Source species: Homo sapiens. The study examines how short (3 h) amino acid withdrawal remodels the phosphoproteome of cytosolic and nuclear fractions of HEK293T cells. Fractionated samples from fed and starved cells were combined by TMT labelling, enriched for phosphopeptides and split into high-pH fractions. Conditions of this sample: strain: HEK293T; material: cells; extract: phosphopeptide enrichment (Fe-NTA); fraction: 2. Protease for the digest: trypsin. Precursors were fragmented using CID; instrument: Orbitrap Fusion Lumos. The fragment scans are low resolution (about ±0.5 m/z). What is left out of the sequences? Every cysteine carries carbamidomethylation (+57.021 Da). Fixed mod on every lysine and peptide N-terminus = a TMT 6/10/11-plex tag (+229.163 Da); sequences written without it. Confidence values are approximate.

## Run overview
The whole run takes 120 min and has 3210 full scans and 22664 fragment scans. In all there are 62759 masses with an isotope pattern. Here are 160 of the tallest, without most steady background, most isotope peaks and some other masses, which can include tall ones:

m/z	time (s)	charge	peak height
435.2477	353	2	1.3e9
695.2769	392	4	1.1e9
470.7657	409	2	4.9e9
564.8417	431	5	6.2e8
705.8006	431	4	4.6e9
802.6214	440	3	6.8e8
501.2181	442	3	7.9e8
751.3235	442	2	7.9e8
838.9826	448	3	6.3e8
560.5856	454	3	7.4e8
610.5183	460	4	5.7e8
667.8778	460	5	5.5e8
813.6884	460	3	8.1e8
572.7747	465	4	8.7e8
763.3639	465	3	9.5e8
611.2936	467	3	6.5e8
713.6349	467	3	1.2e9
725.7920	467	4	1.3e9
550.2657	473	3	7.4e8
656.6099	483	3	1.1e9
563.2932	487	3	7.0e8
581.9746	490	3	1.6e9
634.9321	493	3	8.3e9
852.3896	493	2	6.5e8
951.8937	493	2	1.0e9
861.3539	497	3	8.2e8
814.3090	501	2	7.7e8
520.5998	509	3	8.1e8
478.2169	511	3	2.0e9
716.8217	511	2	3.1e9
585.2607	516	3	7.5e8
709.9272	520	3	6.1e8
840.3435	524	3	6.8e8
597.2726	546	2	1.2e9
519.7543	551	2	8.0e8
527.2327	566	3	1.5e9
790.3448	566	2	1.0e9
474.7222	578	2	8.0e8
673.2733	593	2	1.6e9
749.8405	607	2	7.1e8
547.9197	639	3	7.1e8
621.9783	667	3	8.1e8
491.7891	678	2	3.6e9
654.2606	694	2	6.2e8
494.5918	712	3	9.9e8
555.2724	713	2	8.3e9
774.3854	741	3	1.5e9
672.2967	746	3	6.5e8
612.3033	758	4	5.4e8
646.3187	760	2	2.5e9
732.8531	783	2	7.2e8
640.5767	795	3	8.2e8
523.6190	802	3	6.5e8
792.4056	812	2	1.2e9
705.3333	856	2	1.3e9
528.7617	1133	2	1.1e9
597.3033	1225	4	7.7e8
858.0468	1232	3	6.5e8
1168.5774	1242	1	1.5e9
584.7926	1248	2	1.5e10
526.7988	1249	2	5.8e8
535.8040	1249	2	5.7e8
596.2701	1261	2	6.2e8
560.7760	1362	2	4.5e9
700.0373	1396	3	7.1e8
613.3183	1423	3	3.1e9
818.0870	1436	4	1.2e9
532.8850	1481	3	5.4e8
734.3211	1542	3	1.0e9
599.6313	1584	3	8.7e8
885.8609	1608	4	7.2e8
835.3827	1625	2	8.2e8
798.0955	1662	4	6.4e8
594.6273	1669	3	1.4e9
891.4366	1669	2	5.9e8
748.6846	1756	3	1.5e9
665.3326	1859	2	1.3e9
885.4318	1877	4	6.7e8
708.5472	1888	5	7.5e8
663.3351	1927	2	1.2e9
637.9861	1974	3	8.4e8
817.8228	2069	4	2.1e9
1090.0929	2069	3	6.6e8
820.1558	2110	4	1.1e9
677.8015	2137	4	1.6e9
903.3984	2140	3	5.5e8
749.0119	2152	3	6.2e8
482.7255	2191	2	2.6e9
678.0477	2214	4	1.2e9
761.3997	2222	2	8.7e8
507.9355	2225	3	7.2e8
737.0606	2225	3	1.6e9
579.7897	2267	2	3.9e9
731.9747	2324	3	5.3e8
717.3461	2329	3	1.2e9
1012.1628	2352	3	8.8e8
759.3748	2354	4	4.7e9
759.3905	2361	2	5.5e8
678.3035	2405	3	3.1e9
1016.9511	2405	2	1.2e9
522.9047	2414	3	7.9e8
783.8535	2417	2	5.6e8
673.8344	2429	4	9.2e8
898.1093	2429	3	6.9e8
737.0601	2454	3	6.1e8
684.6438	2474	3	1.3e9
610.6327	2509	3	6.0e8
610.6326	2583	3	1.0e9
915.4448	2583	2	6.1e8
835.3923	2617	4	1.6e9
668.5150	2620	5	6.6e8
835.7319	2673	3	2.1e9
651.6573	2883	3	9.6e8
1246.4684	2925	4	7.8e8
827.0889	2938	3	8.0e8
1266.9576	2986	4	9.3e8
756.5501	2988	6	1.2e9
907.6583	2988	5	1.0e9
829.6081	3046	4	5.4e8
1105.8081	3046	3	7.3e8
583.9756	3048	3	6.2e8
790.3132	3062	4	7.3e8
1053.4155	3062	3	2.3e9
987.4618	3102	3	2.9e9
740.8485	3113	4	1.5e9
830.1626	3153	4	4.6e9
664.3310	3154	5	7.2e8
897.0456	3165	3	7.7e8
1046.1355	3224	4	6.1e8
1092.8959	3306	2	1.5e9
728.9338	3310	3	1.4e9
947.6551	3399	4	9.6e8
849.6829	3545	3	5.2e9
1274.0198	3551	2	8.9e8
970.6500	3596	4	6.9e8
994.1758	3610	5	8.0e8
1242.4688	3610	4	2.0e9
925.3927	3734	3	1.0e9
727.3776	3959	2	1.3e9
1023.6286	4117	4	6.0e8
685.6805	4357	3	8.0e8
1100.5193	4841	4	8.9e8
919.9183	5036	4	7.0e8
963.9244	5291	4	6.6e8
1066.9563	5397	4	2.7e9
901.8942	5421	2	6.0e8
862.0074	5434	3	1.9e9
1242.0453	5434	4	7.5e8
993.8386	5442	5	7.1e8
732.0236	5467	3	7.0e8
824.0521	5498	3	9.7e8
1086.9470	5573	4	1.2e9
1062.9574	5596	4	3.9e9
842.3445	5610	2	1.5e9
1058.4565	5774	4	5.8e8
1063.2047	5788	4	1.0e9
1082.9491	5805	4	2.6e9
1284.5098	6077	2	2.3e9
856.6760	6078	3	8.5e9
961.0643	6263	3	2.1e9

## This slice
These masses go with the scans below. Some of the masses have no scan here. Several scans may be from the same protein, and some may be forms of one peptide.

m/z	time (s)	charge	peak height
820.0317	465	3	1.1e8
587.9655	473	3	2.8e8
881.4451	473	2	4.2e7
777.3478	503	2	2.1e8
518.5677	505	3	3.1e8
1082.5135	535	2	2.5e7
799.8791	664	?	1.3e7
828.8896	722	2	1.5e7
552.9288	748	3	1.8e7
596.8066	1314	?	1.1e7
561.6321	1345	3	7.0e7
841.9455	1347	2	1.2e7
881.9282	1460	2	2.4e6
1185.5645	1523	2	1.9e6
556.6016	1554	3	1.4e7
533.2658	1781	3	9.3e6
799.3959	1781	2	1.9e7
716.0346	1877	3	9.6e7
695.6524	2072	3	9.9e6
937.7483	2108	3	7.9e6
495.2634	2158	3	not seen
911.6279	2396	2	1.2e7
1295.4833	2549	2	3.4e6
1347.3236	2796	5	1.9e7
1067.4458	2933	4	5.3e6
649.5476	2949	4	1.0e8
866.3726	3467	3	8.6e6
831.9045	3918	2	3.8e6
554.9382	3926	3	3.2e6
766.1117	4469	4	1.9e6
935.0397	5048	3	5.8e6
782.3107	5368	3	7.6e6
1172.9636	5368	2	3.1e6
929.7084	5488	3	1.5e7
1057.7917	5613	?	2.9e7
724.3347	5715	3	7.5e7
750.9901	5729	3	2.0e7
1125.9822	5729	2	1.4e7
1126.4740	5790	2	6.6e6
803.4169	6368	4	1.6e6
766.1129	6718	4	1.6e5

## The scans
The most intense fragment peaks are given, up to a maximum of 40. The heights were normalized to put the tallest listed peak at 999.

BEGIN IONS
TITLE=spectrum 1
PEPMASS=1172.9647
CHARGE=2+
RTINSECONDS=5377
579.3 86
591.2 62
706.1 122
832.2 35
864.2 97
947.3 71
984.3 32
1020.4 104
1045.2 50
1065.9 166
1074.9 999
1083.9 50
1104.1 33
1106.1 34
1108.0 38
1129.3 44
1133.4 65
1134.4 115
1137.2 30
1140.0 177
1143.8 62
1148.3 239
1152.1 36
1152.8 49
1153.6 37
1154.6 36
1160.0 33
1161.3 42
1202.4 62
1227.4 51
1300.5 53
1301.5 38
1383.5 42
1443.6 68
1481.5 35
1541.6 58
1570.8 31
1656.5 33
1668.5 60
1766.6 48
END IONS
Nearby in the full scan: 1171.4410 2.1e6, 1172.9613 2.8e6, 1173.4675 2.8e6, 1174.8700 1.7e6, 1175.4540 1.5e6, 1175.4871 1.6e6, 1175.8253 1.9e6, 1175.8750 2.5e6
What each peak is:
m/z 579.3: y4
m/z 591.2: b3
m/z 706.1: b4
m/z 832.2: b6-H3PO4
m/z 864.2: y7
m/z 947.3: b7-H3PO4
m/z 1020.4: y9
m/z 1045.2: b7
m/z 1133.4: y10
m/z 1202.4: y11-H3PO4
m/z 1227.4: b9-H3PO4
m/z 1300.5: y11
m/z 1301.5: y11 isotope
m/z 1383.5: b11-H3PO4
m/z 1481.5: b11
m/z 1541.6: y14-H3PO4
m/z 1656.5: y15-H3PO4
m/z 1668.5: b14-H3PO4
m/z 1766.6: b14
Best match: DMDDGS[+79.9663]DS[+79.9663]LGVGLDQEFR
Reliability: fairly confident, 90%
From: Ubinuclein-1 (UBN1, Q9NPG3)

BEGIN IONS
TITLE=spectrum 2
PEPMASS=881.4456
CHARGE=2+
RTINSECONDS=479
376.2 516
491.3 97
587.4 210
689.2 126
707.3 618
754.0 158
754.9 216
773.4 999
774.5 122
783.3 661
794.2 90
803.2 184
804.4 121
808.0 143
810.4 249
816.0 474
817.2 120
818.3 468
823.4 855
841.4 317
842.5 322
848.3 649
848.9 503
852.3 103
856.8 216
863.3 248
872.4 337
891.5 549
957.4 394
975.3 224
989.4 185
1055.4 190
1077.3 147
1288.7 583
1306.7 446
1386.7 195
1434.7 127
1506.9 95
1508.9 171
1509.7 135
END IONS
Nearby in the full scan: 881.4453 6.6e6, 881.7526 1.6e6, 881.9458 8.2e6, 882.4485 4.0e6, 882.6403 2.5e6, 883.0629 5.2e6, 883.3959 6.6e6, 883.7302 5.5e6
What each peak is:
m/z 376.2: y1
m/z 491.3: y2
m/z 587.4: b1
m/z 707.3: y4
m/z 773.4: b3
m/z 774.5: b3 isotope
m/z 842.5: b4-H3PO4
m/z 872.4: prec-H2O++
m/z 891.5: y6-H3PO4
m/z 989.4: y6
m/z 1055.4: b5
m/z 1077.3: y8-H3PO4
m/z 1288.7: b8-H3PO4
m/z 1386.7: b8
Best match: KADS[+79.9663]DSEDK
Reliability: fairly confident, 85%
Next best: KADSDS[+79.9663]EDK - doubtful, 15%
From: Chromobox protein homolog 1 (CBX1, P83916)

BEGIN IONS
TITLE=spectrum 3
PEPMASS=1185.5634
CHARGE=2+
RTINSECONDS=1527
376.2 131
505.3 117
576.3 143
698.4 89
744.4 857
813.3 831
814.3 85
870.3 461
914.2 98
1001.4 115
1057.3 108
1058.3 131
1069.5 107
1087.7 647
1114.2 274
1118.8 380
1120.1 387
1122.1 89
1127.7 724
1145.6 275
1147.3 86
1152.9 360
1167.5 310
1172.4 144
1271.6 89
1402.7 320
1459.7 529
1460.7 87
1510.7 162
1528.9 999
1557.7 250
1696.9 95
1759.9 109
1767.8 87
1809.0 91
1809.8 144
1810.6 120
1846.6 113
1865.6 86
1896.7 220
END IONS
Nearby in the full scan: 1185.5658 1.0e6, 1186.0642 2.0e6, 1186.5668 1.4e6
What each peak is:
m/z 376.2: y1
m/z 505.3: y2
m/z 576.3: y3
m/z 698.4: b5
m/z 744.4: y5
m/z 813.3: b6
m/z 814.3: b6 isotope
m/z 870.3: y7-H3PO4
m/z 914.2: b7
m/z 1001.4: b8
m/z 1058.3: b9
m/z 1172.4: b10
m/z 1271.6: y11-H3PO4
m/z 1402.7: b12
m/z 1459.7: y13-H3PO4 or b13
m/z 1557.7: y13
m/z 1759.9: y16-H3PO4
m/z 1767.8: b17-H3PO4
m/z 1846.6: y17-H3PO4
m/z 1865.6: b17
m/z 1896.7: b18-H3PO4
Best match: PVSGQDTSGNTEGS[+79.9663]PAAEK
Reliability: confident, 99%
From: Chloride channel CLIC-like protein 1 (CLCC1, Q96S66)

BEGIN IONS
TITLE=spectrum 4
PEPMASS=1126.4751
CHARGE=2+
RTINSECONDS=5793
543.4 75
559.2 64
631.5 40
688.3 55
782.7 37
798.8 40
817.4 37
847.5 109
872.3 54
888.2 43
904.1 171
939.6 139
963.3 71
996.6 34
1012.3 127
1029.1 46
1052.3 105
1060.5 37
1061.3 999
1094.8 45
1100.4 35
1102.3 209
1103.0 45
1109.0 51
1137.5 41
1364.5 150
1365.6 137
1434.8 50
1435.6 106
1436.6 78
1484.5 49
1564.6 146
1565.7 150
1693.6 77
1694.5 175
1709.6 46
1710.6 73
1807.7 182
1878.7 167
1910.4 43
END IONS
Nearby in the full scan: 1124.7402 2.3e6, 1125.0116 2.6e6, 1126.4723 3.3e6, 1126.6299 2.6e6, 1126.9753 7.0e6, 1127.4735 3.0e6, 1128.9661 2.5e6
What each peak is:
m/z 543.4: b3
m/z 688.3: y6
m/z 817.4: y7
m/z 1137.5: b9-H3PO4
m/z 1364.5: b10
m/z 1365.6: b10 isotope
m/z 1435.6: b11
m/z 1436.6: b11 isotope
m/z 1564.6: b12
m/z 1565.7: b12 isotope
m/z 1693.6: b13
m/z 1709.6: y15
m/z 1710.6: y16-H3PO4
Best match: ITVN[+0.9840]GDS[+79.9663]S[+79.9663]AEAEELANEI
Reliability: tentative, 60%
Next best: anything else - tentative, 40%
From: N-alpha-acetyltransferase 15, NatA auxiliary subunit (NAA15, Q9BXJ9), if the peptide is right

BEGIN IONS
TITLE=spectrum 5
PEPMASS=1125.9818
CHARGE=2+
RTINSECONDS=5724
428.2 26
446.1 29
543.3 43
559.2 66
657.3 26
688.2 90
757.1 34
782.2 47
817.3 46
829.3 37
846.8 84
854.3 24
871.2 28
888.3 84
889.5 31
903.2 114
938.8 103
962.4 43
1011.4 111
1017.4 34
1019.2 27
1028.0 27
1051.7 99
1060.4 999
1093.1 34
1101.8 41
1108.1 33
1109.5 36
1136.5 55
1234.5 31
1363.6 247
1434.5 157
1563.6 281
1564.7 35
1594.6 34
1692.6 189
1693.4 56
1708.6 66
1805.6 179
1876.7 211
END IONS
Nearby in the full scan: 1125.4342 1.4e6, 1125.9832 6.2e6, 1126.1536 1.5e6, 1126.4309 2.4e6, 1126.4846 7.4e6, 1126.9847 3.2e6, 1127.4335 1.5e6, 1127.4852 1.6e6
What each peak is:
m/z 428.2: y4-H2O
m/z 446.1: y4
m/z 543.3: b3
m/z 559.2: y5
m/z 657.3: b4
m/z 688.2: y6
m/z 817.3: y7
m/z 829.3: b6
m/z 871.2: y8-NH3
m/z 888.3: y8
m/z 1017.4: y9
m/z 1136.5: b9-H3PO4
m/z 1234.5: b9
m/z 1363.6: b10
m/z 1434.5: b11
m/z 1563.6: b12
m/z 1564.7: b12 isotope
m/z 1594.6: b13-H3PO4
m/z 1692.6: b13
m/z 1693.4: b13 isotope
m/z 1708.6: y15
m/z 1805.6: b14
m/z 1876.7: b15
Best match: ITVNGDS[+79.9663]S[+79.9663]AEAEELANEI
Reliability: fairly confident, 95%
From: N-alpha-acetyltransferase 15, NatA auxiliary subunit (NAA15, Q9BXJ9)

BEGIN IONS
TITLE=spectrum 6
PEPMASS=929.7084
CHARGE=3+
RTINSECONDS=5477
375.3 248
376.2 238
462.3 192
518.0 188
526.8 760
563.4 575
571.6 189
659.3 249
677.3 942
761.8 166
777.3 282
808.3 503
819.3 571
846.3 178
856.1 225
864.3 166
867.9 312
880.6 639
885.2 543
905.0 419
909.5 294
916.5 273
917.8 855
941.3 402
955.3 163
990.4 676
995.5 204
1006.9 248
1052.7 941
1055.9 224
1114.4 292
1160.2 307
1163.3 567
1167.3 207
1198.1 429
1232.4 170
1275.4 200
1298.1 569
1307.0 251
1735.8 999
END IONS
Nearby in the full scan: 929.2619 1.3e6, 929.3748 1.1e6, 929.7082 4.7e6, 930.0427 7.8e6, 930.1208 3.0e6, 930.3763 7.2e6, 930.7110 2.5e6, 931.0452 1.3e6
What each peak is:
m/z 375.3: y3
m/z 462.3: y4
m/z 526.8: y9++
m/z 563.4: y5
m/z 659.3: y6-H2O
m/z 677.3: y6
m/z 761.8: b12-H3PO4++
m/z 777.3: b5
m/z 808.3: y7
m/z 819.3: b13-H3PO4++
m/z 846.3: b6-H2O
m/z 864.3: b6
m/z 867.9: b14-H3PO4++
m/z 916.5: b14++
m/z 941.3: b15-H3PO4++
m/z 955.3: y8
m/z 990.4: b15++
m/z 1006.9: b16-H3PO4++
m/z 1052.7: y9
m/z 1055.9: b16++
m/z 1114.4: b18-H3PO4++
m/z 1160.2: b8
m/z 1163.3: b18++
m/z 1167.3: y10
m/z 1198.1: b19-H2O++
m/z 1275.4: b9
m/z 1298.1: b21-H2O++
m/z 1307.0: b21++
m/z 1735.8: b13
Best match: GVDFESS[+79.9663]EDDDDDPFMNTSSLR
Reliability: leaning, 75%
Next best: GVDFES[+79.9663]SEDDDDDPFMNTSSLR - doubtful, 20%
From: Double-strand break repair protein MRE11 (MRE11, P49959)

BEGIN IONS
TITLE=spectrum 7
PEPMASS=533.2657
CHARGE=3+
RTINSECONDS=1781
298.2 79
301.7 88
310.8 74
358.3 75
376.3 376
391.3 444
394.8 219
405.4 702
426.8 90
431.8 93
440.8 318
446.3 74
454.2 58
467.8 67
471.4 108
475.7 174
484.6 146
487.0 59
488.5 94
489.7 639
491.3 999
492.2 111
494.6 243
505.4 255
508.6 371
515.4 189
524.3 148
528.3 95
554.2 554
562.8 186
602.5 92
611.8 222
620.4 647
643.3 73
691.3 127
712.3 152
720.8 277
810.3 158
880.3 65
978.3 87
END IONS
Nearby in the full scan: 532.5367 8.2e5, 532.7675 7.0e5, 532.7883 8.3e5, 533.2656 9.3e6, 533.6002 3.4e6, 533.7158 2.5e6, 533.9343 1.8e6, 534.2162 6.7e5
What each peak is:
m/z 310.8: y3++
m/z 376.3: y1
m/z 394.8: y5++
m/z 405.4: b6-H3PO4++
m/z 440.8: b7-H3PO4++
m/z 471.4: b2
m/z 487.0: y7-H3PO4++
m/z 489.7: b7++
m/z 491.3: y2
m/z 492.2: y2 isotope
m/z 505.4: b8-H3PO4++
m/z 515.4: y8-H3PO4++
m/z 528.3: b3
m/z 554.2: b8++
m/z 562.8: b9-H3PO4++
m/z 611.8: b9++ or y9-H2O++
m/z 620.4: y3
m/z 643.3: b4
m/z 691.3: y4
m/z 712.3: b5-H3PO4
m/z 810.3: b5
m/z 880.3: b7-H3PO4
m/z 978.3: b7
Best match: QLGDS[+79.9663]PAEDK
Reliability: confident, 99%
From: Zinc finger protein 703 (ZNF703, Q9H7S9)

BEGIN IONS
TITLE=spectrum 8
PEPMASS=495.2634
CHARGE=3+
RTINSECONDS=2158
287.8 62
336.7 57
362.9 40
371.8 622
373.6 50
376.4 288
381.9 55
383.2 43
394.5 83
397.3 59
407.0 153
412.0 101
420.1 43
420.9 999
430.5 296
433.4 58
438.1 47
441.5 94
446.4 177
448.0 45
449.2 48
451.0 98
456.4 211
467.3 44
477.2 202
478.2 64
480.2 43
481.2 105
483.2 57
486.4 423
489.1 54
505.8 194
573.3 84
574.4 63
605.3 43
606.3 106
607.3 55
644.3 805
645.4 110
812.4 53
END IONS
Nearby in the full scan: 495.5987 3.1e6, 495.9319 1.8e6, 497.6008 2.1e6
What each peak is:
m/z 336.7: y3++
m/z 376.4: y1
m/z 407.0: b6++
m/z 420.9: y5++
m/z 441.5: b7-H3PO4++
m/z 456.4: y6++
m/z 481.2: b7-H2O++
m/z 505.8: b8-H3PO4++
m/z 573.3: b3
m/z 644.3: b4
m/z 645.4: b4 isotope
m/z 812.4: b6
Best match: ITEAPAS[+79.9663]EK
Reliability: confident, 99%
From: High mobility group nucleosome-binding domain-containing protein 5 (HMGN5, P82970)

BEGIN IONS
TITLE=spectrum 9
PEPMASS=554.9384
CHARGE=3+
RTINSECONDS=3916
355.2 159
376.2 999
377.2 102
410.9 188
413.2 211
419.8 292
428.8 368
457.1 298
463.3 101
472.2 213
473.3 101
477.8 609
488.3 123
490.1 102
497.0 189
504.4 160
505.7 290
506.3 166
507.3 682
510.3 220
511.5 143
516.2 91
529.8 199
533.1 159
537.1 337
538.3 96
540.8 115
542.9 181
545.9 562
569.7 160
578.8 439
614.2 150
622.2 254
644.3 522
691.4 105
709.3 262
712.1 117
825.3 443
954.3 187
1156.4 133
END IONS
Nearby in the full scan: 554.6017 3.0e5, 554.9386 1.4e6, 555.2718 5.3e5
What each peak is:
m/z 355.2: y4++
m/z 376.2: y1
m/z 377.2: y1 isotope
m/z 413.2: b5++
m/z 419.8: y5++
m/z 428.8: b6-H3PO4++
m/z 472.2: b7-H3PO4++
m/z 477.8: b6++
m/z 507.3: y2
m/z 529.8: b8-H3PO4++
m/z 533.1: y7++
m/z 569.7: b8-H2O++
m/z 578.8: b8++
m/z 614.2: b4-H3PO4
m/z 622.2: y3
m/z 644.3: b9++
m/z 691.4: y4-H2O
m/z 709.3: y4
m/z 712.1: b4
m/z 825.3: b5
m/z 954.3: b6
m/z 1156.4: b8
Best match: DS[+79.9663]SLLESDMK
Reliability: tentative, 50%
Next best: DSS[+79.9663]LLESDMK - tentative, 50%
From: Nuclear valosin-containing protein-like (NVL, O15381)

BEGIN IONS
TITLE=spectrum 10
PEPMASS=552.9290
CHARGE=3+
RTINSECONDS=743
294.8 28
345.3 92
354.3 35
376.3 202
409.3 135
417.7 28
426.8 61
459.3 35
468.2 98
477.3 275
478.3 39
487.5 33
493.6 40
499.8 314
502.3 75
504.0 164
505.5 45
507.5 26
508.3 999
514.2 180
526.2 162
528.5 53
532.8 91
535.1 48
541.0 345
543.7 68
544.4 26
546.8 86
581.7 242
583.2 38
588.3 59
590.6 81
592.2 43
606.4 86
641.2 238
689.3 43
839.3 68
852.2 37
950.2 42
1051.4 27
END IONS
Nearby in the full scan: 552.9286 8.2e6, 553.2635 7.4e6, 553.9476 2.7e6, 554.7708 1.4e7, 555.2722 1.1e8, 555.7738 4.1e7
What each peak is:
m/z 345.3: b1 or b5-H3PO4++
m/z 354.3: y4++
m/z 376.3: y1
m/z 459.3: y2-H2O
m/z 477.3: y2
m/z 478.3: y2 isotope
m/z 526.2: b7++
m/z 581.7: b8-H2O++
m/z 588.3: y3-H2O
m/z 590.6: b8++
m/z 592.2: b9-H3PO4++
m/z 606.4: y3
m/z 641.2: b9++
m/z 1051.4: b7
Best match: DSS[+79.9663]TSYTETK
Reliability: doubtful, 30%
Next best: DSSTS[+79.9663]YTETK - doubtful, 25%; DS[+79.9663]STSYTETK - doubtful, 20%; DSST[+79.9663]SYTETK - doubtful, 20%
From: Apoptotic chromatin condensation inducer in the nucleus (ACIN1, Q9UKV3)

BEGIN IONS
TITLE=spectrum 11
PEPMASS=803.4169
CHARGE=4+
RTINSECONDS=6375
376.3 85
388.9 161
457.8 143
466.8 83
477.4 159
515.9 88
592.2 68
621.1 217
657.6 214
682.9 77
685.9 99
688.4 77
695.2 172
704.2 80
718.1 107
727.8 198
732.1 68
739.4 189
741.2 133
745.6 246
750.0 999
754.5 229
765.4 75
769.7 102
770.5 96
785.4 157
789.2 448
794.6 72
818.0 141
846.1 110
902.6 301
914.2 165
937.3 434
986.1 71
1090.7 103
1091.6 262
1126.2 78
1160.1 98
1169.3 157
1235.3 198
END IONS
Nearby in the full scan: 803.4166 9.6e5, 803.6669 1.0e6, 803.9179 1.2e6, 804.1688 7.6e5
What each peak is:
m/z 376.3: y1
m/z 388.9: y5++
m/z 466.8: y7-H3PO4++
m/z 477.4: y2
m/z 515.9: y7++
m/z 592.2: y3
m/z 621.1: y9++
m/z 682.9: b10++
m/z 704.2: y10++
m/z 739.4: b11++
m/z 765.4: y19-H2O+++
m/z 789.2: b12++ or y12++
m/z 818.0: y13++ or b13++
m/z 846.1: b14++
m/z 902.6: b15++
m/z 914.2: y23+++
m/z 937.3: b16-H3PO4++
m/z 1091.6: b18++
m/z 1169.3: b20-H3PO4++
Best match: ELLVSQHTVQLVGGLS[+79.9663]PLSS[+79.9663]PSDTK
Reliability: leaning, 80%
Next best: ELLVSQHTVQLVGGLS[+79.9663]PLS[+79.9663]SPSDTK - doubtful, 10%; ELLVSQHTVQLVGGLS[+79.9663]PLSSPS[+79.9663]DTK - doubtful, 5%
From: Apoptotic chromatin condensation inducer in the nucleus (ACIN1, Q9UKV3)

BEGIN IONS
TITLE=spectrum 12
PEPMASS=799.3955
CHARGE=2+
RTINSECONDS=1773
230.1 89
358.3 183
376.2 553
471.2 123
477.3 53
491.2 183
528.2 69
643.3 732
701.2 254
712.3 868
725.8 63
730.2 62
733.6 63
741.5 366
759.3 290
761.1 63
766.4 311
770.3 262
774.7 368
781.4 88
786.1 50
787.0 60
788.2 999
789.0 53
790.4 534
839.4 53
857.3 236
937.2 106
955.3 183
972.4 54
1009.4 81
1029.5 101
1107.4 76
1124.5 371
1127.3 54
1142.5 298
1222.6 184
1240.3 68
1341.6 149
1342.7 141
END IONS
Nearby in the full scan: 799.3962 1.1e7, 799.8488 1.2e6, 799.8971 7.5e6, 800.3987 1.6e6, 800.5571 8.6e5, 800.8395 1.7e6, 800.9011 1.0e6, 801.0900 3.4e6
The same neutral mass as scan 7, at another charge and at about the same time. Recurring here: that scan's b2, b3, b4, y1 and y2.
What each peak is:
m/z 358.3: b1 or y1-H2O
m/z 376.2: y1
m/z 471.2: b2
m/z 491.2: y2
m/z 528.2: b3
m/z 643.3: b4
m/z 712.3: b5-H3PO4
m/z 770.3: y5-H2O
m/z 788.2: y5
m/z 790.4: prec-H2O++
m/z 857.3: y6-H3PO4
m/z 955.3: y6
m/z 972.4: y7-H3PO4
m/z 1009.4: b8-H3PO4
m/z 1029.5: y8-H3PO4
m/z 1107.4: b8
m/z 1124.5: b9-H3PO4
m/z 1127.3: y8
m/z 1142.5: y9-H3PO4
m/z 1222.6: b9 or y9-H2O
Best match: QLGDS[+79.9663]PAEDK
Reliability: confident, 99%
From: Zinc finger protein 703 (ZNF703, Q9H7S9)

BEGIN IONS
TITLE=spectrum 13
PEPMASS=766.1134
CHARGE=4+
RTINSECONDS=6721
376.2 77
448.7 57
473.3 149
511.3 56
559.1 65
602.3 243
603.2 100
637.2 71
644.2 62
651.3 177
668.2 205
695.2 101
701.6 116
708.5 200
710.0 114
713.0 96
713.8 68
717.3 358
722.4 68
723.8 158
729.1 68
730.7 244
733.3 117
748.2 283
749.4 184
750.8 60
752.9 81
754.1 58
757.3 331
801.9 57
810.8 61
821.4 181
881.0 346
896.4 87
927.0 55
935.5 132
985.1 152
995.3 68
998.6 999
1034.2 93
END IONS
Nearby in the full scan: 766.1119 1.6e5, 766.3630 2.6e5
What each peak is:
m/z 473.3: y7++
m/z 511.3: b3
m/z 559.1: y9-H3PO4++
m/z 602.3: y10-H3PO4++
m/z 717.3: y12-H3PO4++
m/z 729.1: y5
m/z 730.7: b12++
m/z 752.9: y13-H3PO4++
m/z 801.9: y13++
m/z 821.4: y14-H3PO4++
m/z 881.0: b15++
m/z 896.4: b7
m/z 927.0: y15++
m/z 935.5: y16-H3PO4++
m/z 1034.2: y17++
Best match: PLAGQEAVVDLHADDSRISEDET[+79.9663]ER
Reliability: tentative, 50%
Next best: PLAGQEAVVDLHADDSRIS[+79.9663]EDETER - doubtful, 30%; PLAGQEAVVDLHADDS[+79.9663]RISEDETER - doubtful, 15%
From: Apoptotic chromatin condensation inducer in the nucleus (ACIN1, Q9UKV3)

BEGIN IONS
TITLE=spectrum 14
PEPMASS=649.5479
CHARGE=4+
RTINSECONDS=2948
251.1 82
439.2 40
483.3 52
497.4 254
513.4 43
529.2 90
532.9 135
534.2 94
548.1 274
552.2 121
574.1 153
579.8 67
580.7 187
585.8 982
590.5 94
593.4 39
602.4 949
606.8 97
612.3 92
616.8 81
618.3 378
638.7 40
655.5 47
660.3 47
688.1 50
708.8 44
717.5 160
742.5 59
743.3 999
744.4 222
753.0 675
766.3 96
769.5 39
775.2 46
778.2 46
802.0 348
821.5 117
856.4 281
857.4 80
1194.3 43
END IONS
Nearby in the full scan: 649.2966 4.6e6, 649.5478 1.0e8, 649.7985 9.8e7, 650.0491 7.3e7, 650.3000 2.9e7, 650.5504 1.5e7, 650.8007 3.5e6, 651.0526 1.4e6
What each peak is:
m/z 497.4: b7++
m/z 513.4: b12+++
m/z 529.2: b3
m/z 532.9: b8++
m/z 534.2: y4
m/z 548.1: y14-H3PO4+++
m/z 574.1: b14-H3PO4+++
m/z 580.7: y14+++
m/z 585.8: y15-H3PO4+++
m/z 590.5: b9++
m/z 602.4: y10-H3PO4++
m/z 606.8: b14+++
m/z 618.3: y15+++
m/z 638.7: b10-H2O++
m/z 655.5: b16-H3PO4+++
m/z 688.1: b16+++
m/z 708.8: y11++
m/z 717.5: y12-H3PO4++
m/z 743.3: b5
m/z 744.4: b5 isotope
m/z 753.0: y13-H3PO4++
m/z 766.3: y12++
m/z 769.5: b12++
m/z 775.2: b19-H3PO4+++
m/z 778.2: y6
m/z 802.0: y13++
m/z 821.5: y14-H3PO4++
m/z 856.4: b6
m/z 857.4: b6 isotope
Best match: EAVVDLHADDSRIS[+79.9663]EDETER
Reliability: leaning, 70%
Next best: EAVVDLHADDS[+79.9663]RISEDETER - doubtful, 25%
From: Apoptotic chromatin condensation inducer in the nucleus (ACIN1, Q9UKV3)

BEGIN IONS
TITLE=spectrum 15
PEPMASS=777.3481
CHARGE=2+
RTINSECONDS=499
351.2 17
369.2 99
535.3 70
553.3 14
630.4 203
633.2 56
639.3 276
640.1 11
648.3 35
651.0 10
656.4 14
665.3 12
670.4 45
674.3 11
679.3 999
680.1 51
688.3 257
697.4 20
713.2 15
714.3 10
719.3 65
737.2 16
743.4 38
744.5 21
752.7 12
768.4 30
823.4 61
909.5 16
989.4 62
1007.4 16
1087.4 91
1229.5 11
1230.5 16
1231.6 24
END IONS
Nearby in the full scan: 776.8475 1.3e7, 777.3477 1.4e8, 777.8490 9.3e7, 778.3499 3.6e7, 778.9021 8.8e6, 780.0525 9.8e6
What each peak is:
m/z 369.2: y3 or a1
m/z 535.3: y5-H3PO4
m/z 633.2: y5
m/z 656.4: b2-H3PO4
m/z 768.4: prec-H2O++
m/z 823.4: b3-H3PO4
m/z 1087.4: b5-H3PO4
Best match: S[+79.9663]KS[+79.9663]PS[+79.9663]PPR
Reliability: fairly confident, 85%
Next best: anything else - doubtful, 15%
From: Apoptotic chromatin condensation inducer in the nucleus (ACIN1, Q9UKV3)

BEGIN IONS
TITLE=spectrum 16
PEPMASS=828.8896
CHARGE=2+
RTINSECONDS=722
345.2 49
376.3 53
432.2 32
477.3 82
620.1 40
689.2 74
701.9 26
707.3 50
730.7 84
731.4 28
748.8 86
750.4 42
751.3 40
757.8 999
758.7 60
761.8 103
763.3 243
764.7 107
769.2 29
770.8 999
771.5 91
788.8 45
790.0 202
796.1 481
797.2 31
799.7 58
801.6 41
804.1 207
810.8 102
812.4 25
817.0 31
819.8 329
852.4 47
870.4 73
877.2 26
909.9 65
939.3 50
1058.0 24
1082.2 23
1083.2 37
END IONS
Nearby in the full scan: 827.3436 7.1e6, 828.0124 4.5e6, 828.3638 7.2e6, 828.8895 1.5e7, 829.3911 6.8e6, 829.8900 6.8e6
What each peak is:
m/z 345.2: b1
m/z 376.3: y1
m/z 432.2: b2
m/z 477.3: y2
m/z 620.1: b4
m/z 689.2: b5-H3PO4
m/z 707.3: y4
m/z 819.8: prec-H2O++
m/z 852.4: b6-H3PO4
m/z 870.4: y5
Best match: DSSTS[+79.9663]YTETK
Reliability: tentative, 55%
Next best: DSSTSYT[+79.9663]ETK - doubtful, 15%; DSS[+79.9663]TSYTETK - doubtful, 10%; anything else - doubtful, 20%
From: Apoptotic chromatin condensation inducer in the nucleus (ACIN1, Q9UKV3)

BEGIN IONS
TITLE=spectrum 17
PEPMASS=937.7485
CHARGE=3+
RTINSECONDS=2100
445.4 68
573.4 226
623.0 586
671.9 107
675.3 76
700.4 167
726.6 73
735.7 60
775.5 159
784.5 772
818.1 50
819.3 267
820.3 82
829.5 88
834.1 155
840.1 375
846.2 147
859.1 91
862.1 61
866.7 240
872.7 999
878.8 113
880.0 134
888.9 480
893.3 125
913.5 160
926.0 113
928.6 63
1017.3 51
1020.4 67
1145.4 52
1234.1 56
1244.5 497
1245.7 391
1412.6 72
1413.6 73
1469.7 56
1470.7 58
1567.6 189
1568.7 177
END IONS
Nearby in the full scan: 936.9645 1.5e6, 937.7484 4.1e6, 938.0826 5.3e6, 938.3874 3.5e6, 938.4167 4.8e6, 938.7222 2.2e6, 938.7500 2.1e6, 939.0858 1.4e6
What each peak is:
m/z 573.4: b8++ or a3
m/z 623.0: y12-H3PO4++ or b9++
m/z 671.9: y12++
m/z 700.4: y13++
m/z 784.5: y15++
m/z 818.1: b5
m/z 819.3: y7
m/z 820.3: y7 isotope
m/z 834.1: y16++
m/z 1017.3: b7
m/z 1145.4: b8
m/z 1244.5: b9
m/z 1245.7: b9 isotope
m/z 1412.6: b11
m/z 1413.6: b11 isotope
m/z 1470.7: y14
m/z 1567.6: y15
m/z 1568.7: y15 isotope
Best match: QENCGAQQVPAGPGTST[+79.9663]PPSS[+79.9663]PVR
Reliability: tentative, 50%
Next best: QENCGAQQVPAGPGTS[+79.9663]TPPSS[+79.9663]PVR - doubtful, 15%; QENCGAQQVPAGPGTST[+79.9663]PPS[+79.9663]SPVR - doubtful, 10%; QENCGAQQVPAGPGT[+79.9663]STPPSS[+79.9663]PVR - doubtful, 5%; anything else - doubtful, 20%
From: tRNA-dihydrouridine(47) synthase [NAD(P)(+)]-like (DUS3L, Q96G46), if the peptide is right

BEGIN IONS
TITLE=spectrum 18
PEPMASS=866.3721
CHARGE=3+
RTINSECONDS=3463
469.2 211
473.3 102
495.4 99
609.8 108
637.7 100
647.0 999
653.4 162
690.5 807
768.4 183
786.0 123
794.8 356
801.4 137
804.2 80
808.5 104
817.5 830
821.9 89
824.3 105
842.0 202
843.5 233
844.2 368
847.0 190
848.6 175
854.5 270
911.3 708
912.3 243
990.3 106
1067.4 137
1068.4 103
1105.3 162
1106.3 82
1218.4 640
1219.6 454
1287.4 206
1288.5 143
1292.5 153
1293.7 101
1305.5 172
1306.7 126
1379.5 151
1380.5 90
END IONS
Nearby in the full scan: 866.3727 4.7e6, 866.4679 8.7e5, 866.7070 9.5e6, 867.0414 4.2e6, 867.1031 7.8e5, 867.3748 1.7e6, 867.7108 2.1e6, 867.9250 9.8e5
What each peak is:
m/z 637.7: y13-H2O++
m/z 647.0: y13++
m/z 690.5: y14++
m/z 794.8: b13-H3PO4++ or b12++
m/z 804.2: y16++
m/z 824.3: y8
m/z 844.2: b13++
m/z 911.3: y9
m/z 912.3: y9 isotope
m/z 990.3: b6
m/z 1067.4: y11
m/z 1068.4: y11 isotope
m/z 1105.3: b7
m/z 1106.3: b7 isotope
m/z 1218.4: b8
m/z 1219.6: b8 isotope
m/z 1287.4: b9-H2O
m/z 1288.5: b9-H2O isotope
m/z 1292.5: y13
m/z 1293.7: y13 isotope
m/z 1305.5: b9
m/z 1306.7: b9 isotope
m/z 1379.5: y14
m/z 1380.5: y14 isotope
Best match: DTTS[+79.9663]FEDISPQGVSDDSSTGSR
Reliability: tentative, 45%
Next best: DTT[+79.9663]SFEDISPQGVSDDSSTGSR - doubtful, 25%; DT[+79.9663]TSFEDISPQGVSDDSSTGSR - doubtful, 20%
From: Girdin (CCDC88A, Q3V6T2)

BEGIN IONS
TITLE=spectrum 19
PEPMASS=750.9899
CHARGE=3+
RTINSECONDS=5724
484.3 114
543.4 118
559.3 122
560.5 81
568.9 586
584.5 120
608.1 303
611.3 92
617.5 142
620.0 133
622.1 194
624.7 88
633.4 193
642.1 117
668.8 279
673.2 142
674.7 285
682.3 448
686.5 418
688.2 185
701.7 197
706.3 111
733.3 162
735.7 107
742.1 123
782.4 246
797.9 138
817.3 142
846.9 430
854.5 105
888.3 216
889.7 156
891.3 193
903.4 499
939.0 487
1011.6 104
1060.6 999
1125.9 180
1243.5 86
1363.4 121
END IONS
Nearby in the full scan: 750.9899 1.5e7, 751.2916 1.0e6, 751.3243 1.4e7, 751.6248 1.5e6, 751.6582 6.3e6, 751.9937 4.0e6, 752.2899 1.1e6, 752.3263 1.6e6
What each peak is:
m/z 559.3: y5
m/z 568.9: b9-H3PO4++
m/z 633.4: b10-H3PO4++
m/z 668.8: b11-H3PO4++
m/z 673.2: b10-H2O++
m/z 682.3: b10++
m/z 688.2: y6
m/z 733.3: b12-H3PO4++
m/z 782.4: b12++
m/z 797.9: b13-H3PO4++
m/z 817.3: y7
m/z 846.9: b13++
m/z 854.5: b14-H3PO4++
m/z 888.3: y8
m/z 889.7: b15-H3PO4++
m/z 891.3: b6-H2O
m/z 903.4: b14++
m/z 939.0: b15++
m/z 1011.6: b17-H3PO4++
m/z 1060.6: b17++
m/z 1363.4: b10
Best match: IT[+79.9663]VNGDS[+79.9663]SAEAEELANEI
Reliability: doubtful, 25%
Next best: IT[+79.9663]VNGDSS[+79.9663]AEAEELANEI - doubtful, 25%; ITVNGDS[+79.9663]S[+79.9663]AEAEELANEI - doubtful, 10%; anything else - tentative, 40%
From: N-alpha-acetyltransferase 15, NatA auxiliary subunit (NAA15, Q9BXJ9), if the peptide is right

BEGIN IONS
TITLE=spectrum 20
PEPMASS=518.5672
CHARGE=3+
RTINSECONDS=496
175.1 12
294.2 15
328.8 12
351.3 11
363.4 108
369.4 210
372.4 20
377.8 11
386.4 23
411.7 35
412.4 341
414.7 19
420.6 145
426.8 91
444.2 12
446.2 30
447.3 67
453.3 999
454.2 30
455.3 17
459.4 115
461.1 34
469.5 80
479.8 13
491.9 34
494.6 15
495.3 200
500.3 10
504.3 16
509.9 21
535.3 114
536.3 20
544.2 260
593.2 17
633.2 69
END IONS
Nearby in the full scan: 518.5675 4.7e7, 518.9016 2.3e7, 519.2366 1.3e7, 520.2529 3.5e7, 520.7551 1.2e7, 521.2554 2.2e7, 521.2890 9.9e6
What each peak is:
m/z 369.4: y3
m/z 412.4: b3-H3PO4++
m/z 509.9: b4++
m/z 535.3: y5-H3PO4
m/z 544.2: b5-H3PO4++
m/z 633.2: y5
Best match: S[+79.9663]KS[+79.9663]PS[+79.9663]PPR
Reliability: confident, 99%
From: Apoptotic chromatin condensation inducer in the nucleus (ACIN1, Q9UKV3)

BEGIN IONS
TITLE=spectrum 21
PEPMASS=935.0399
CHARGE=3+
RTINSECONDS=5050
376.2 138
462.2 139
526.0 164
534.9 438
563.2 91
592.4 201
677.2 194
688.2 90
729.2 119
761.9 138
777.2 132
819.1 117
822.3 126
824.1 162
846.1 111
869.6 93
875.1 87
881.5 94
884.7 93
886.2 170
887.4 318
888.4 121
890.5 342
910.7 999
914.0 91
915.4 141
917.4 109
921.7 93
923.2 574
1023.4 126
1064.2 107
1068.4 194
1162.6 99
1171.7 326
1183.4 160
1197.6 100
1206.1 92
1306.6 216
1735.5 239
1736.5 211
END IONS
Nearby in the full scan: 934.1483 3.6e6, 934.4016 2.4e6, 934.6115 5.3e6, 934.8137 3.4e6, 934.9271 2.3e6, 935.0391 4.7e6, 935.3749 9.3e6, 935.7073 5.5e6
What each peak is:
m/z 462.2: y4
m/z 534.9: y9++
m/z 563.2: y5
m/z 592.4: y10++
m/z 677.2: y6
m/z 761.9: b12-H3PO4++
m/z 777.2: b5
m/z 819.1: b13-H3PO4++
m/z 822.3: y14++
m/z 824.1: y7
m/z 1064.2: b16++
m/z 1068.4: y9
m/z 1171.7: b18++
m/z 1183.4: y10
m/z 1206.1: b19-H2O++
m/z 1735.5: b13
m/z 1736.5: b13 isotope
Best match: GVDFESS[+79.9663]EDDDDDPFM[+15.9949]NTSSLR
Reliability: tentative, 45%
Next best: GVDFES[+79.9663]SEDDDDDPFM[+15.9949]NTSSLR - tentative, 40%
From: Double-strand break repair protein MRE11 (MRE11, P49959)

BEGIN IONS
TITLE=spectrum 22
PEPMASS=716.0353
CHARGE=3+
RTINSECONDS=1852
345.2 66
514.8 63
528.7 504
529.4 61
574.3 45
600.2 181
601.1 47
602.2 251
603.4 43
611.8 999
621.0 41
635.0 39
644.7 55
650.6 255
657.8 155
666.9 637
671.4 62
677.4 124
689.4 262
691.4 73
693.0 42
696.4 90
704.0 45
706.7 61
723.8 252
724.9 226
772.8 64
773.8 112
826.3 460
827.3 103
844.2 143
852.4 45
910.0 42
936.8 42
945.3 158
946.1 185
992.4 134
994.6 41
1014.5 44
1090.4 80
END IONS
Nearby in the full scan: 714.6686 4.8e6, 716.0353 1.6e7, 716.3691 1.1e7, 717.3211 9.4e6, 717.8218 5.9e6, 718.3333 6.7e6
What each peak is:
m/z 345.2: b1
m/z 528.7: b5++
m/z 574.3: a3
m/z 600.2: y6
m/z 601.1: y6 isotope
m/z 602.2: b3
m/z 603.4: b3 isotope
m/z 611.8: b7-H3PO4++
m/z 772.8: y12++
m/z 773.8: b9++ or b10-H3PO4++
m/z 826.3: y8
m/z 827.3: y8 isotope
m/z 844.2: b12-H3PO4++
m/z 852.4: y14-H3PO4++
m/z 992.4: y10-H3PO4
m/z 1090.4: y10
Best match: DQEPKPS[+79.9663]PEPAAVSR
Reliability: fairly confident, 90%
From: Zinc finger protein 703 (ZNF703, Q9H7S9)

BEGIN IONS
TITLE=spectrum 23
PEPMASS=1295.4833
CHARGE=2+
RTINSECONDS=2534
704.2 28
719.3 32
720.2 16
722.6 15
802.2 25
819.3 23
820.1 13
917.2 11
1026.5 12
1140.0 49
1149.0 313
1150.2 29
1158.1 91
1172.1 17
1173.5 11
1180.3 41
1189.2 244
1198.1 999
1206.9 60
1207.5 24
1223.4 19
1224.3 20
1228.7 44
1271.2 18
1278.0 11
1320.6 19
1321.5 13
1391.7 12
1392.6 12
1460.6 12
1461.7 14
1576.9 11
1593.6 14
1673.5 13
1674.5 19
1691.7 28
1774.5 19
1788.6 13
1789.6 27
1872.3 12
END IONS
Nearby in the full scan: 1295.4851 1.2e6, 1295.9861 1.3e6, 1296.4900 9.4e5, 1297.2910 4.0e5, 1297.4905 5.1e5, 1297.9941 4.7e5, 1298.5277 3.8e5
What each peak is: nothing assigned
Best match: unknown

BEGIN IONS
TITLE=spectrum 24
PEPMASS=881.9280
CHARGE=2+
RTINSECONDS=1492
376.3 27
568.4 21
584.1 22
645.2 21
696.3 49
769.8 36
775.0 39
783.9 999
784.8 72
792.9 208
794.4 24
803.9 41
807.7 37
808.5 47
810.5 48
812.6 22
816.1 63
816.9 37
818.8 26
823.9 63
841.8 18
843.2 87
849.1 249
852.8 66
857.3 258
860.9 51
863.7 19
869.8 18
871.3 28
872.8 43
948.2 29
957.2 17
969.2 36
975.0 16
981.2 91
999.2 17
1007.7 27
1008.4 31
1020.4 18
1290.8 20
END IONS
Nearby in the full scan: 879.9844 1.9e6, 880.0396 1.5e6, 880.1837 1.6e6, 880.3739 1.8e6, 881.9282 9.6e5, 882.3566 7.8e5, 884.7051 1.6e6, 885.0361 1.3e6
What each peak is:
m/z 376.3: y1
m/z 568.4: b3-H3PO4
m/z 584.1: y8-H3PO4++
m/z 696.3: b4-H3PO4
m/z 794.4: b4
Best match: RLS[+79.9663]QPES[+79.9663]AEK
Reliability: fairly confident, 90%
From: Apoptotic chromatin condensation inducer in the nucleus (ACIN1, Q9UKV3)

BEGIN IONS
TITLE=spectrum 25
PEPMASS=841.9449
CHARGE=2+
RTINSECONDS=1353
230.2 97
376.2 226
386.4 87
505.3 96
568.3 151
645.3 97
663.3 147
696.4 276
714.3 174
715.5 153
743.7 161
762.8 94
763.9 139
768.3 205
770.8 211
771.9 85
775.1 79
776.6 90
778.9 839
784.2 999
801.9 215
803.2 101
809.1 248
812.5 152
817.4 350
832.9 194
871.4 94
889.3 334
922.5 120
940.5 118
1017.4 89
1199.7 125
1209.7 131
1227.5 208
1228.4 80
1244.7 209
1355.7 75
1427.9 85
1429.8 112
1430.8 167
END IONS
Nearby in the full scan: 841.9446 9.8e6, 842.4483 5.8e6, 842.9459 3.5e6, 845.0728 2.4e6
What each peak is:
m/z 376.2: y1
m/z 386.4: b1
m/z 505.3: y2
m/z 568.3: b3-H3PO4
m/z 645.3: y4-H2O or b9-H2O++
m/z 663.3: y4
m/z 696.4: b4-H3PO4
m/z 775.1: y5-NH3
m/z 832.9: prec-H2O++
m/z 871.4: y6-H2O
m/z 889.3: y6
m/z 922.5: b6-H3PO4
m/z 1017.4: y7
m/z 1199.7: y9-H3PO4
m/z 1209.7: b9-H3PO4
Best match: RLS[+79.9663]QPESAEK
Reliability: fairly confident, 85%
Next best: RLSQPES[+79.9663]AEK - doubtful, 15%
From: Apoptotic chromatin condensation inducer in the nucleus (ACIN1, Q9UKV3)

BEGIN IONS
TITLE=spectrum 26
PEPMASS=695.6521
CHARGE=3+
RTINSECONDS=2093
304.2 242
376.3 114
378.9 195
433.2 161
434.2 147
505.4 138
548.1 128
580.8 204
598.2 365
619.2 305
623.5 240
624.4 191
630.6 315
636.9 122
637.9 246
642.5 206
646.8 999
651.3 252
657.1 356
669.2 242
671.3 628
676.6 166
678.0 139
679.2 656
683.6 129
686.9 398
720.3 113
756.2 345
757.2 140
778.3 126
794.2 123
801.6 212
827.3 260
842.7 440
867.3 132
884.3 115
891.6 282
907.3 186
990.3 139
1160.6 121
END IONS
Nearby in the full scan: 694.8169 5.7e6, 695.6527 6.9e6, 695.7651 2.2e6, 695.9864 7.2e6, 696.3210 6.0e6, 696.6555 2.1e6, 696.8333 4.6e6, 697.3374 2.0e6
What each peak is:
m/z 304.2: y2
m/z 378.9: y6++
m/z 433.2: y3
m/z 548.1: y4
m/z 580.8: y9++
m/z 619.2: y5
m/z 720.3: b11-H3PO4++
m/z 756.2: y6
m/z 757.2: y6 isotope
m/z 778.3: b12-H3PO4++
m/z 794.2: b5-H2O
m/z 827.3: b6-H3PO4 or b12++
m/z 842.7: b13-H3PO4++
m/z 867.3: y7-NH3
m/z 884.3: y7
m/z 891.6: b13++
m/z 907.3: b6-H2O or b14-H3PO4++
m/z 1160.6: y9
Best match: EQS[+79.9663]GTIYLQHADEER
Reliability: fairly confident, 85%
Next best: EQSGT[+79.9663]IYLQHADEER - doubtful, 15%
From: Nuclear pore glycoprotein p62 (NUP62, P37198)

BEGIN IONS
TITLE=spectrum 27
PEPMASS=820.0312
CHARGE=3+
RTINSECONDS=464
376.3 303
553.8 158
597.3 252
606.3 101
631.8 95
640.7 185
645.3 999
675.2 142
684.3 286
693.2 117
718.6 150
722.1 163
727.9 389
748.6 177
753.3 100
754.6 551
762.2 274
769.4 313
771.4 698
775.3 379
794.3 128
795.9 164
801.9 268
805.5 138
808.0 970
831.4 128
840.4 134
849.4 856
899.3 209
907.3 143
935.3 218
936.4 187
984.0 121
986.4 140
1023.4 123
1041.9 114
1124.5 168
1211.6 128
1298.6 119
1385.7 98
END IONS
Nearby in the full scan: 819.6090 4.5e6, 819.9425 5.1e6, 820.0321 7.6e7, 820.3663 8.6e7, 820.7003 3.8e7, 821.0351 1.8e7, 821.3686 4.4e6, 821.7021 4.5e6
What each peak is:
m/z 376.3: y1
m/z 553.8: b10-H2O++
m/z 597.3: b11-H2O++
m/z 606.3: b11++
m/z 640.7: b12-H2O++
m/z 645.3: y4
m/z 684.3: b13-H2O++
m/z 693.2: b13++
m/z 718.6: y12++
m/z 727.9: b14-H2O++
m/z 762.2: y13++
m/z 771.4: b15-H2O++
m/z 794.3: y5-H2O
m/z 805.5: y14++
m/z 831.4: b7-H2O
m/z 849.4: b7
m/z 899.3: y6
m/z 907.3: b17++
m/z 935.3: b19-H3PO4++
m/z 986.4: y7
m/z 1023.4: b9
m/z 1041.9: b20++
m/z 1124.5: b10
m/z 1211.6: b11
m/z 1298.6: b12
m/z 1385.7: b13
Best match: DSGSSSVSSTSSSSSSS[+79.9663]PGDK
Reliability: leaning, 80%
Next best: DSGSSSVSSTSSSS[+79.9663]SSSPGDK - doubtful, 5%; anything else - doubtful, 15%
From: Zinc finger protein 703 (ZNF703, Q9H7S9)

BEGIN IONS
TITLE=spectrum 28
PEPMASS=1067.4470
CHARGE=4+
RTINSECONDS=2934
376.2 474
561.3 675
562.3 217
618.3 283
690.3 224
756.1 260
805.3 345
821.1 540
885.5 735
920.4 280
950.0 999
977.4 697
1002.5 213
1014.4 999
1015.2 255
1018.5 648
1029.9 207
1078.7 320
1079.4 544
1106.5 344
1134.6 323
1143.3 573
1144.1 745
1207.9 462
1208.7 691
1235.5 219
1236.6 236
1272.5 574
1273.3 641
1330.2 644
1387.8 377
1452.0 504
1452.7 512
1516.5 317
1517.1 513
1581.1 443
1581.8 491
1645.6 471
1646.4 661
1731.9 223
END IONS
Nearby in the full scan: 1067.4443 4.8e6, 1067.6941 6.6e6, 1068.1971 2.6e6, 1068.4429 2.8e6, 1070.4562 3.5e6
What each peak is:
m/z 376.2: y1
m/z 561.3: y3
m/z 562.3: y3 isotope
m/z 618.3: y9++ or b6-H2O++
m/z 690.3: y4
m/z 756.1: b8++
m/z 805.3: y5
m/z 821.1: b9++
m/z 885.5: b10++
m/z 920.4: y6
m/z 950.0: b11++
m/z 977.4: y7
m/z 1014.4: b12++
m/z 1029.9: b13-H3PO4++
m/z 1079.4: b13++
m/z 1106.5: y8
m/z 1134.6: b14-H2O++
m/z 1143.3: b14++
m/z 1207.9: b15++
m/z 1235.5: y9
m/z 1236.6: b6-NH3
m/z 1272.5: b16++
m/z 1330.2: b17++
m/z 1387.8: b18++
m/z 1452.0: b19++
m/z 1516.5: b20++
m/z 1581.1: b21++
m/z 1645.6: b22++
m/z 1731.9: b24++
Best match: NLKT[+79.9663]EEEEEEEEEEEEDDEEEEGDDEGQK
Reliability: confident, 99%
From: Apoptotic chromatin condensation inducer in the nucleus (ACIN1, Q9UKV3)

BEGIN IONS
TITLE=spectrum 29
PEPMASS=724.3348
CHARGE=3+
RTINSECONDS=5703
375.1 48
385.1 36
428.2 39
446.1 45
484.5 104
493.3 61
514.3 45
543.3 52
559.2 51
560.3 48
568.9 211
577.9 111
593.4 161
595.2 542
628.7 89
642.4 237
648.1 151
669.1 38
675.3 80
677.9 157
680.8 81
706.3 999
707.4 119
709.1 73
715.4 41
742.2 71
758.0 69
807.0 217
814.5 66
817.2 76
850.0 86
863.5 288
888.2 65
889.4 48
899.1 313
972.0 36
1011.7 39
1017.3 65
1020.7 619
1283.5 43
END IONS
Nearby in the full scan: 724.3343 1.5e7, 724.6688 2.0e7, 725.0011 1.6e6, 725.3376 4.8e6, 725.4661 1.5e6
What each peak is:
m/z 375.1: y3
m/z 428.2: y4-H2O
m/z 446.1: y4
m/z 543.3: b3
m/z 559.2: y5
m/z 568.9: b9-H2O++
m/z 577.9: b9++
m/z 593.4: b10-H3PO4++
m/z 628.7: b11-H3PO4++
m/z 642.4: b10++
m/z 677.9: b11++
m/z 742.2: b12++
m/z 758.0: b13-H3PO4++
m/z 807.0: b13++
m/z 814.5: b14-H3PO4++
m/z 817.2: y7
m/z 850.0: b15-H3PO4++
m/z 863.5: b14++
m/z 888.2: y8
m/z 899.1: b15++
m/z 1017.3: y9
m/z 1020.7: b17++
m/z 1283.5: b10
Best match: ITVNGDS[+79.9663]SAEAEELANEI
Reliability: tentative, 45%
Next best: IT[+79.9663]VNGDSSAEAEELANEI - tentative, 40%; ITVNGDSS[+79.9663]AEAEELANEI - doubtful, 5%
From: N-alpha-acetyltransferase 15, NatA auxiliary subunit (NAA15, Q9BXJ9)

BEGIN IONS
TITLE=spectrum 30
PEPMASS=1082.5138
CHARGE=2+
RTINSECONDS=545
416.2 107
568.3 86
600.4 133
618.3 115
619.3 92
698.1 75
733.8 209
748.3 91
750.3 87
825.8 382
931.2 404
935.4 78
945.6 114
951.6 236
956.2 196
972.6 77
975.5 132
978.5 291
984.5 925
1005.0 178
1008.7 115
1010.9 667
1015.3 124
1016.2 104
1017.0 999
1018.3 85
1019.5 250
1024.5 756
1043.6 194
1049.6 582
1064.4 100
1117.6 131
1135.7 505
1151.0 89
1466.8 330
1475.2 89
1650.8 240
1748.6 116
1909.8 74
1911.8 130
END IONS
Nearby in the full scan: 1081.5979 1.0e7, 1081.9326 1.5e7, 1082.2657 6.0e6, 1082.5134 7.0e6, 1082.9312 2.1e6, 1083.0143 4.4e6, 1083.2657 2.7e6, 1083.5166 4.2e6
What each peak is:
m/z 416.2: b2
m/z 568.3: y6++
m/z 600.4: b4-H3PO4
m/z 698.1: b4
m/z 733.8: y9++
m/z 825.8: y11-H3PO4++
m/z 931.2: b7-H3PO4
m/z 1117.6: y6-H2O
m/z 1135.7: y6
m/z 1466.8: y9
m/z 1650.8: y11-H3PO4
m/z 1748.6: y11
Best match: ADS[+79.9663]DSEDKGEESK
Reliability: leaning, 80%
Next best: anything else - doubtful, 20%
From: Chromobox protein homolog 1 (CBX1, P83916), if the peptide is right

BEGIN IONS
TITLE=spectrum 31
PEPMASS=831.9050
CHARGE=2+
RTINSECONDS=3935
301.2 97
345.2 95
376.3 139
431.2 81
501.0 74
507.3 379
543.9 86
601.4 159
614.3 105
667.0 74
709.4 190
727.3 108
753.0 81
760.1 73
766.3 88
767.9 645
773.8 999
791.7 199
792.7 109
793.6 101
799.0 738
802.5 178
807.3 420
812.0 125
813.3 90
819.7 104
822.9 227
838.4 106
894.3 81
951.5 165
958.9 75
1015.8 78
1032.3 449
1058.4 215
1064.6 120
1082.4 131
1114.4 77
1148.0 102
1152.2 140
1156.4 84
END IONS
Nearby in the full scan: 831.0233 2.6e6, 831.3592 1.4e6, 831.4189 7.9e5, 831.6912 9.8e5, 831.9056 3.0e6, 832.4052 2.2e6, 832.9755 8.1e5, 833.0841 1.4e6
What each peak is:
m/z 345.2: b1
m/z 376.3: y1
m/z 501.0: b3-H3PO4
m/z 507.3: y2
m/z 614.3: b4-H3PO4
m/z 709.4: y4
m/z 727.3: b5-H3PO4
m/z 807.3: b5-H2O
m/z 822.9: prec-H2O++
m/z 838.4: y5
m/z 951.5: y6
m/z 1064.6: y7
m/z 1156.4: b8
Best match: DSS[+79.9663]LLESDMK
Reliability: tentative, 55%
Next best: DS[+79.9663]SLLESDMK - tentative, 40%
From: Nuclear valosin-containing protein-like (NVL, O15381)

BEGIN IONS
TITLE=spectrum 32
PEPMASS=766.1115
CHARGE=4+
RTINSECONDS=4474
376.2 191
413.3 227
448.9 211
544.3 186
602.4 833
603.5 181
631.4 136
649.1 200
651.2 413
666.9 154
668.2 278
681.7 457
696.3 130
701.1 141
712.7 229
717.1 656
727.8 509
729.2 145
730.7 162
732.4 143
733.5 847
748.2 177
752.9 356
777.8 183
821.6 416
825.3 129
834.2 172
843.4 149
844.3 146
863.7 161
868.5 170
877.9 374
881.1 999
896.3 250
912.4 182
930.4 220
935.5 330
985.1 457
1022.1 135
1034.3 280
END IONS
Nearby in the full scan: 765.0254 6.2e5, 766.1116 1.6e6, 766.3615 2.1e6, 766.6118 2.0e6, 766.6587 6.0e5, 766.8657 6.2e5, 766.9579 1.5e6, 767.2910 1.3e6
What each peak is:
m/z 602.4: y10-H3PO4++
m/z 649.1: y5
m/z 651.2: y10++
m/z 696.3: b5
m/z 730.7: b12++
m/z 752.9: y13-H3PO4++
m/z 821.6: y14-H3PO4++
m/z 825.3: b6
m/z 843.4: b21+++
m/z 877.9: y15-H3PO4++
m/z 881.1: b15++
m/z 896.3: b7
m/z 912.4: y24+++
m/z 935.5: y16-H3PO4++
m/z 985.1: y17-H3PO4++
m/z 1034.3: y17++ or y18-H3PO4++
Best match: PLAGQEAVVDLHADDSRIS[+79.9663]EDETER
Reliability: tentative, 50%
Next best: PLAGQEAVVDLHADDSRISEDET[+79.9663]ER - doubtful, 25%; PLAGQEAVVDLHADDS[+79.9663]RISEDETER - doubtful, 20%
From: Apoptotic chromatin condensation inducer in the nucleus (ACIN1, Q9UKV3)

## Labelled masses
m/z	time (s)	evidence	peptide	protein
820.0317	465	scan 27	DSGSSSVSSTSSSSSSS[+79.9663]PGDK (site uncertain)	ZNF703
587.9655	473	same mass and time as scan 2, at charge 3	KADS[+79.9663]DSEDK (site uncertain)	CBX1
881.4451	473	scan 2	KADS[+79.9663]DSEDK (site uncertain)	CBX1
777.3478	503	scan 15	S[+79.9663]KS[+79.9663]PS[+79.9663]PPR	ACIN1
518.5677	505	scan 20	S[+79.9663]KS[+79.9663]PS[+79.9663]PPR	ACIN1
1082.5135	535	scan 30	ADS[+79.9663]DSEDKGEESK (uncertain)	CBX1, if the peptide is right
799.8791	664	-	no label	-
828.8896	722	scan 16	DSSTS[+79.9663]YTETK (site uncertain)	ACIN1
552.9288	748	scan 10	DSS[+79.9663]TSYTETK (site uncertain)	ACIN1
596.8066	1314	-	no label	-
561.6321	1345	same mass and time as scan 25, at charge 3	RLS[+79.9663]QPESAEK (site uncertain)	ACIN1
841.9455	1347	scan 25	RLS[+79.9663]QPESAEK (site uncertain)	ACIN1
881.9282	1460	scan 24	RLS[+79.9663]QPES[+79.9663]AEK	ACIN1
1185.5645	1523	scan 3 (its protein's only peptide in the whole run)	PVSGQDTSGNTEGS[+79.9663]PAAEK	CLCC1 (rests on one peptide)
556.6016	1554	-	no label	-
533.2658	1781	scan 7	QLGDS[+79.9663]PAEDK	ZNF703
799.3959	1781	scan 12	QLGDS[+79.9663]PAEDK	ZNF703
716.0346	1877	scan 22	DQEPKPS[+79.9663]PEPAAVSR	ZNF703
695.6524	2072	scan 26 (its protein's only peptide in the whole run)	EQS[+79.9663]GTIYLQHADEER (site uncertain)	NUP62 (rests on one peptide)
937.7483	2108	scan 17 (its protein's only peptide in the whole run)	QENCGAQQVPAGPGTST[+79.9663]PPSS[+79.9663]PVR (only a guess)	DUS3L, if the peptide is right (rests on one peptide)
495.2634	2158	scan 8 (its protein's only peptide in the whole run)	ITEAPAS[+79.9663]EK	HMGN5 (rests on one peptide)
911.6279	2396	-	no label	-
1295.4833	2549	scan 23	no label	-
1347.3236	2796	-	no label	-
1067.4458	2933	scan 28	NLKT[+79.9663]EEEEEEEEEEEEDDEEEEGDDEGQK	ACIN1
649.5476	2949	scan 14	EAVVDLHADDSRIS[+79.9663]EDETER (site uncertain)	ACIN1
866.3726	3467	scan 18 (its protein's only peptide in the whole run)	DTTS[+79.9663]FEDISPQGVSDDSSTGSR (site uncertain)	CCDC88A (rests on one peptide)
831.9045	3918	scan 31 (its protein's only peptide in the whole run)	DSS[+79.9663]LLESDMK (site uncertain)	NVL (rests on one peptide)
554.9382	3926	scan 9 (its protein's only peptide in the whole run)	DS[+79.9663]SLLESDMK (site uncertain)	NVL (rests on one peptide)
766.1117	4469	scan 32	PLAGQEAVVDLHADDSRIS[+79.9663]EDETER (site uncertain)	ACIN1
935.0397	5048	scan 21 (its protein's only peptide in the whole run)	GVDFESS[+79.9663]EDDDDDPFM[+15.9949]NTSSLR (site uncertain)	MRE11 (rests on one peptide)
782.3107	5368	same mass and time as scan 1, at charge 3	DMDDGS[+79.9663]DS[+79.9663]LGVGLDQEFR	UBN1
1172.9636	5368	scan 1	DMDDGS[+79.9663]DS[+79.9663]LGVGLDQEFR	UBN1
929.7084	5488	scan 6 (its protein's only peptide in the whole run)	GVDFESS[+79.9663]EDDDDDPFMNTSSLR (site uncertain)	MRE11 (rests on one peptide)
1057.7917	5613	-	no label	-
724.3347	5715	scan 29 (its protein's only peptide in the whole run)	ITVNGDS[+79.9663]SAEAEELANEI (site uncertain)	NAA15 (rests on one peptide)
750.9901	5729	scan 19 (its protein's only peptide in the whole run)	IT[+79.9663]VNGDS[+79.9663]SAEAEELANEI (only a guess)	NAA15, if the peptide is right (rests on one peptide)
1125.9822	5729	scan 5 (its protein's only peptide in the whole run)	ITVNGDS[+79.9663]S[+79.9663]AEAEELANEI	NAA15 (rests on one peptide)
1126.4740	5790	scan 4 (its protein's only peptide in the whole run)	ITVN[+0.9840]GDS[+79.9663]S[+79.9663]AEAEELANEI (uncertain)	NAA15, if the peptide is right (rests on one peptide)
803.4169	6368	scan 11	ELLVSQHTVQLVGGLS[+79.9663]PLSS[+79.9663]PSDTK (site uncertain)	ACIN1
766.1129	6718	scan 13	PLAGQEAVVDLHADDSRISEDET[+79.9663]ER (site uncertain)	ACIN1

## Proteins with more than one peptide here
- Scans 7, 12, 22 and 27: 3 peptides of Zinc finger protein 703 (ZNF703, Q9H7S9). These scans cover residues 142-151, 169-189 and 246-260 of its 590 residues.
- Scans 10, 11, 13, 14, 15, 16, 20, 24, 25, 28 and 32: 7 peptides of Apoptotic chromatin condensation inducer in the nucleus (ACIN1, Q9UKV3). These scans cover residues 266-294, 384-391, 463-487, 663-672, 708-717 and 880-904 of its 1341 residues.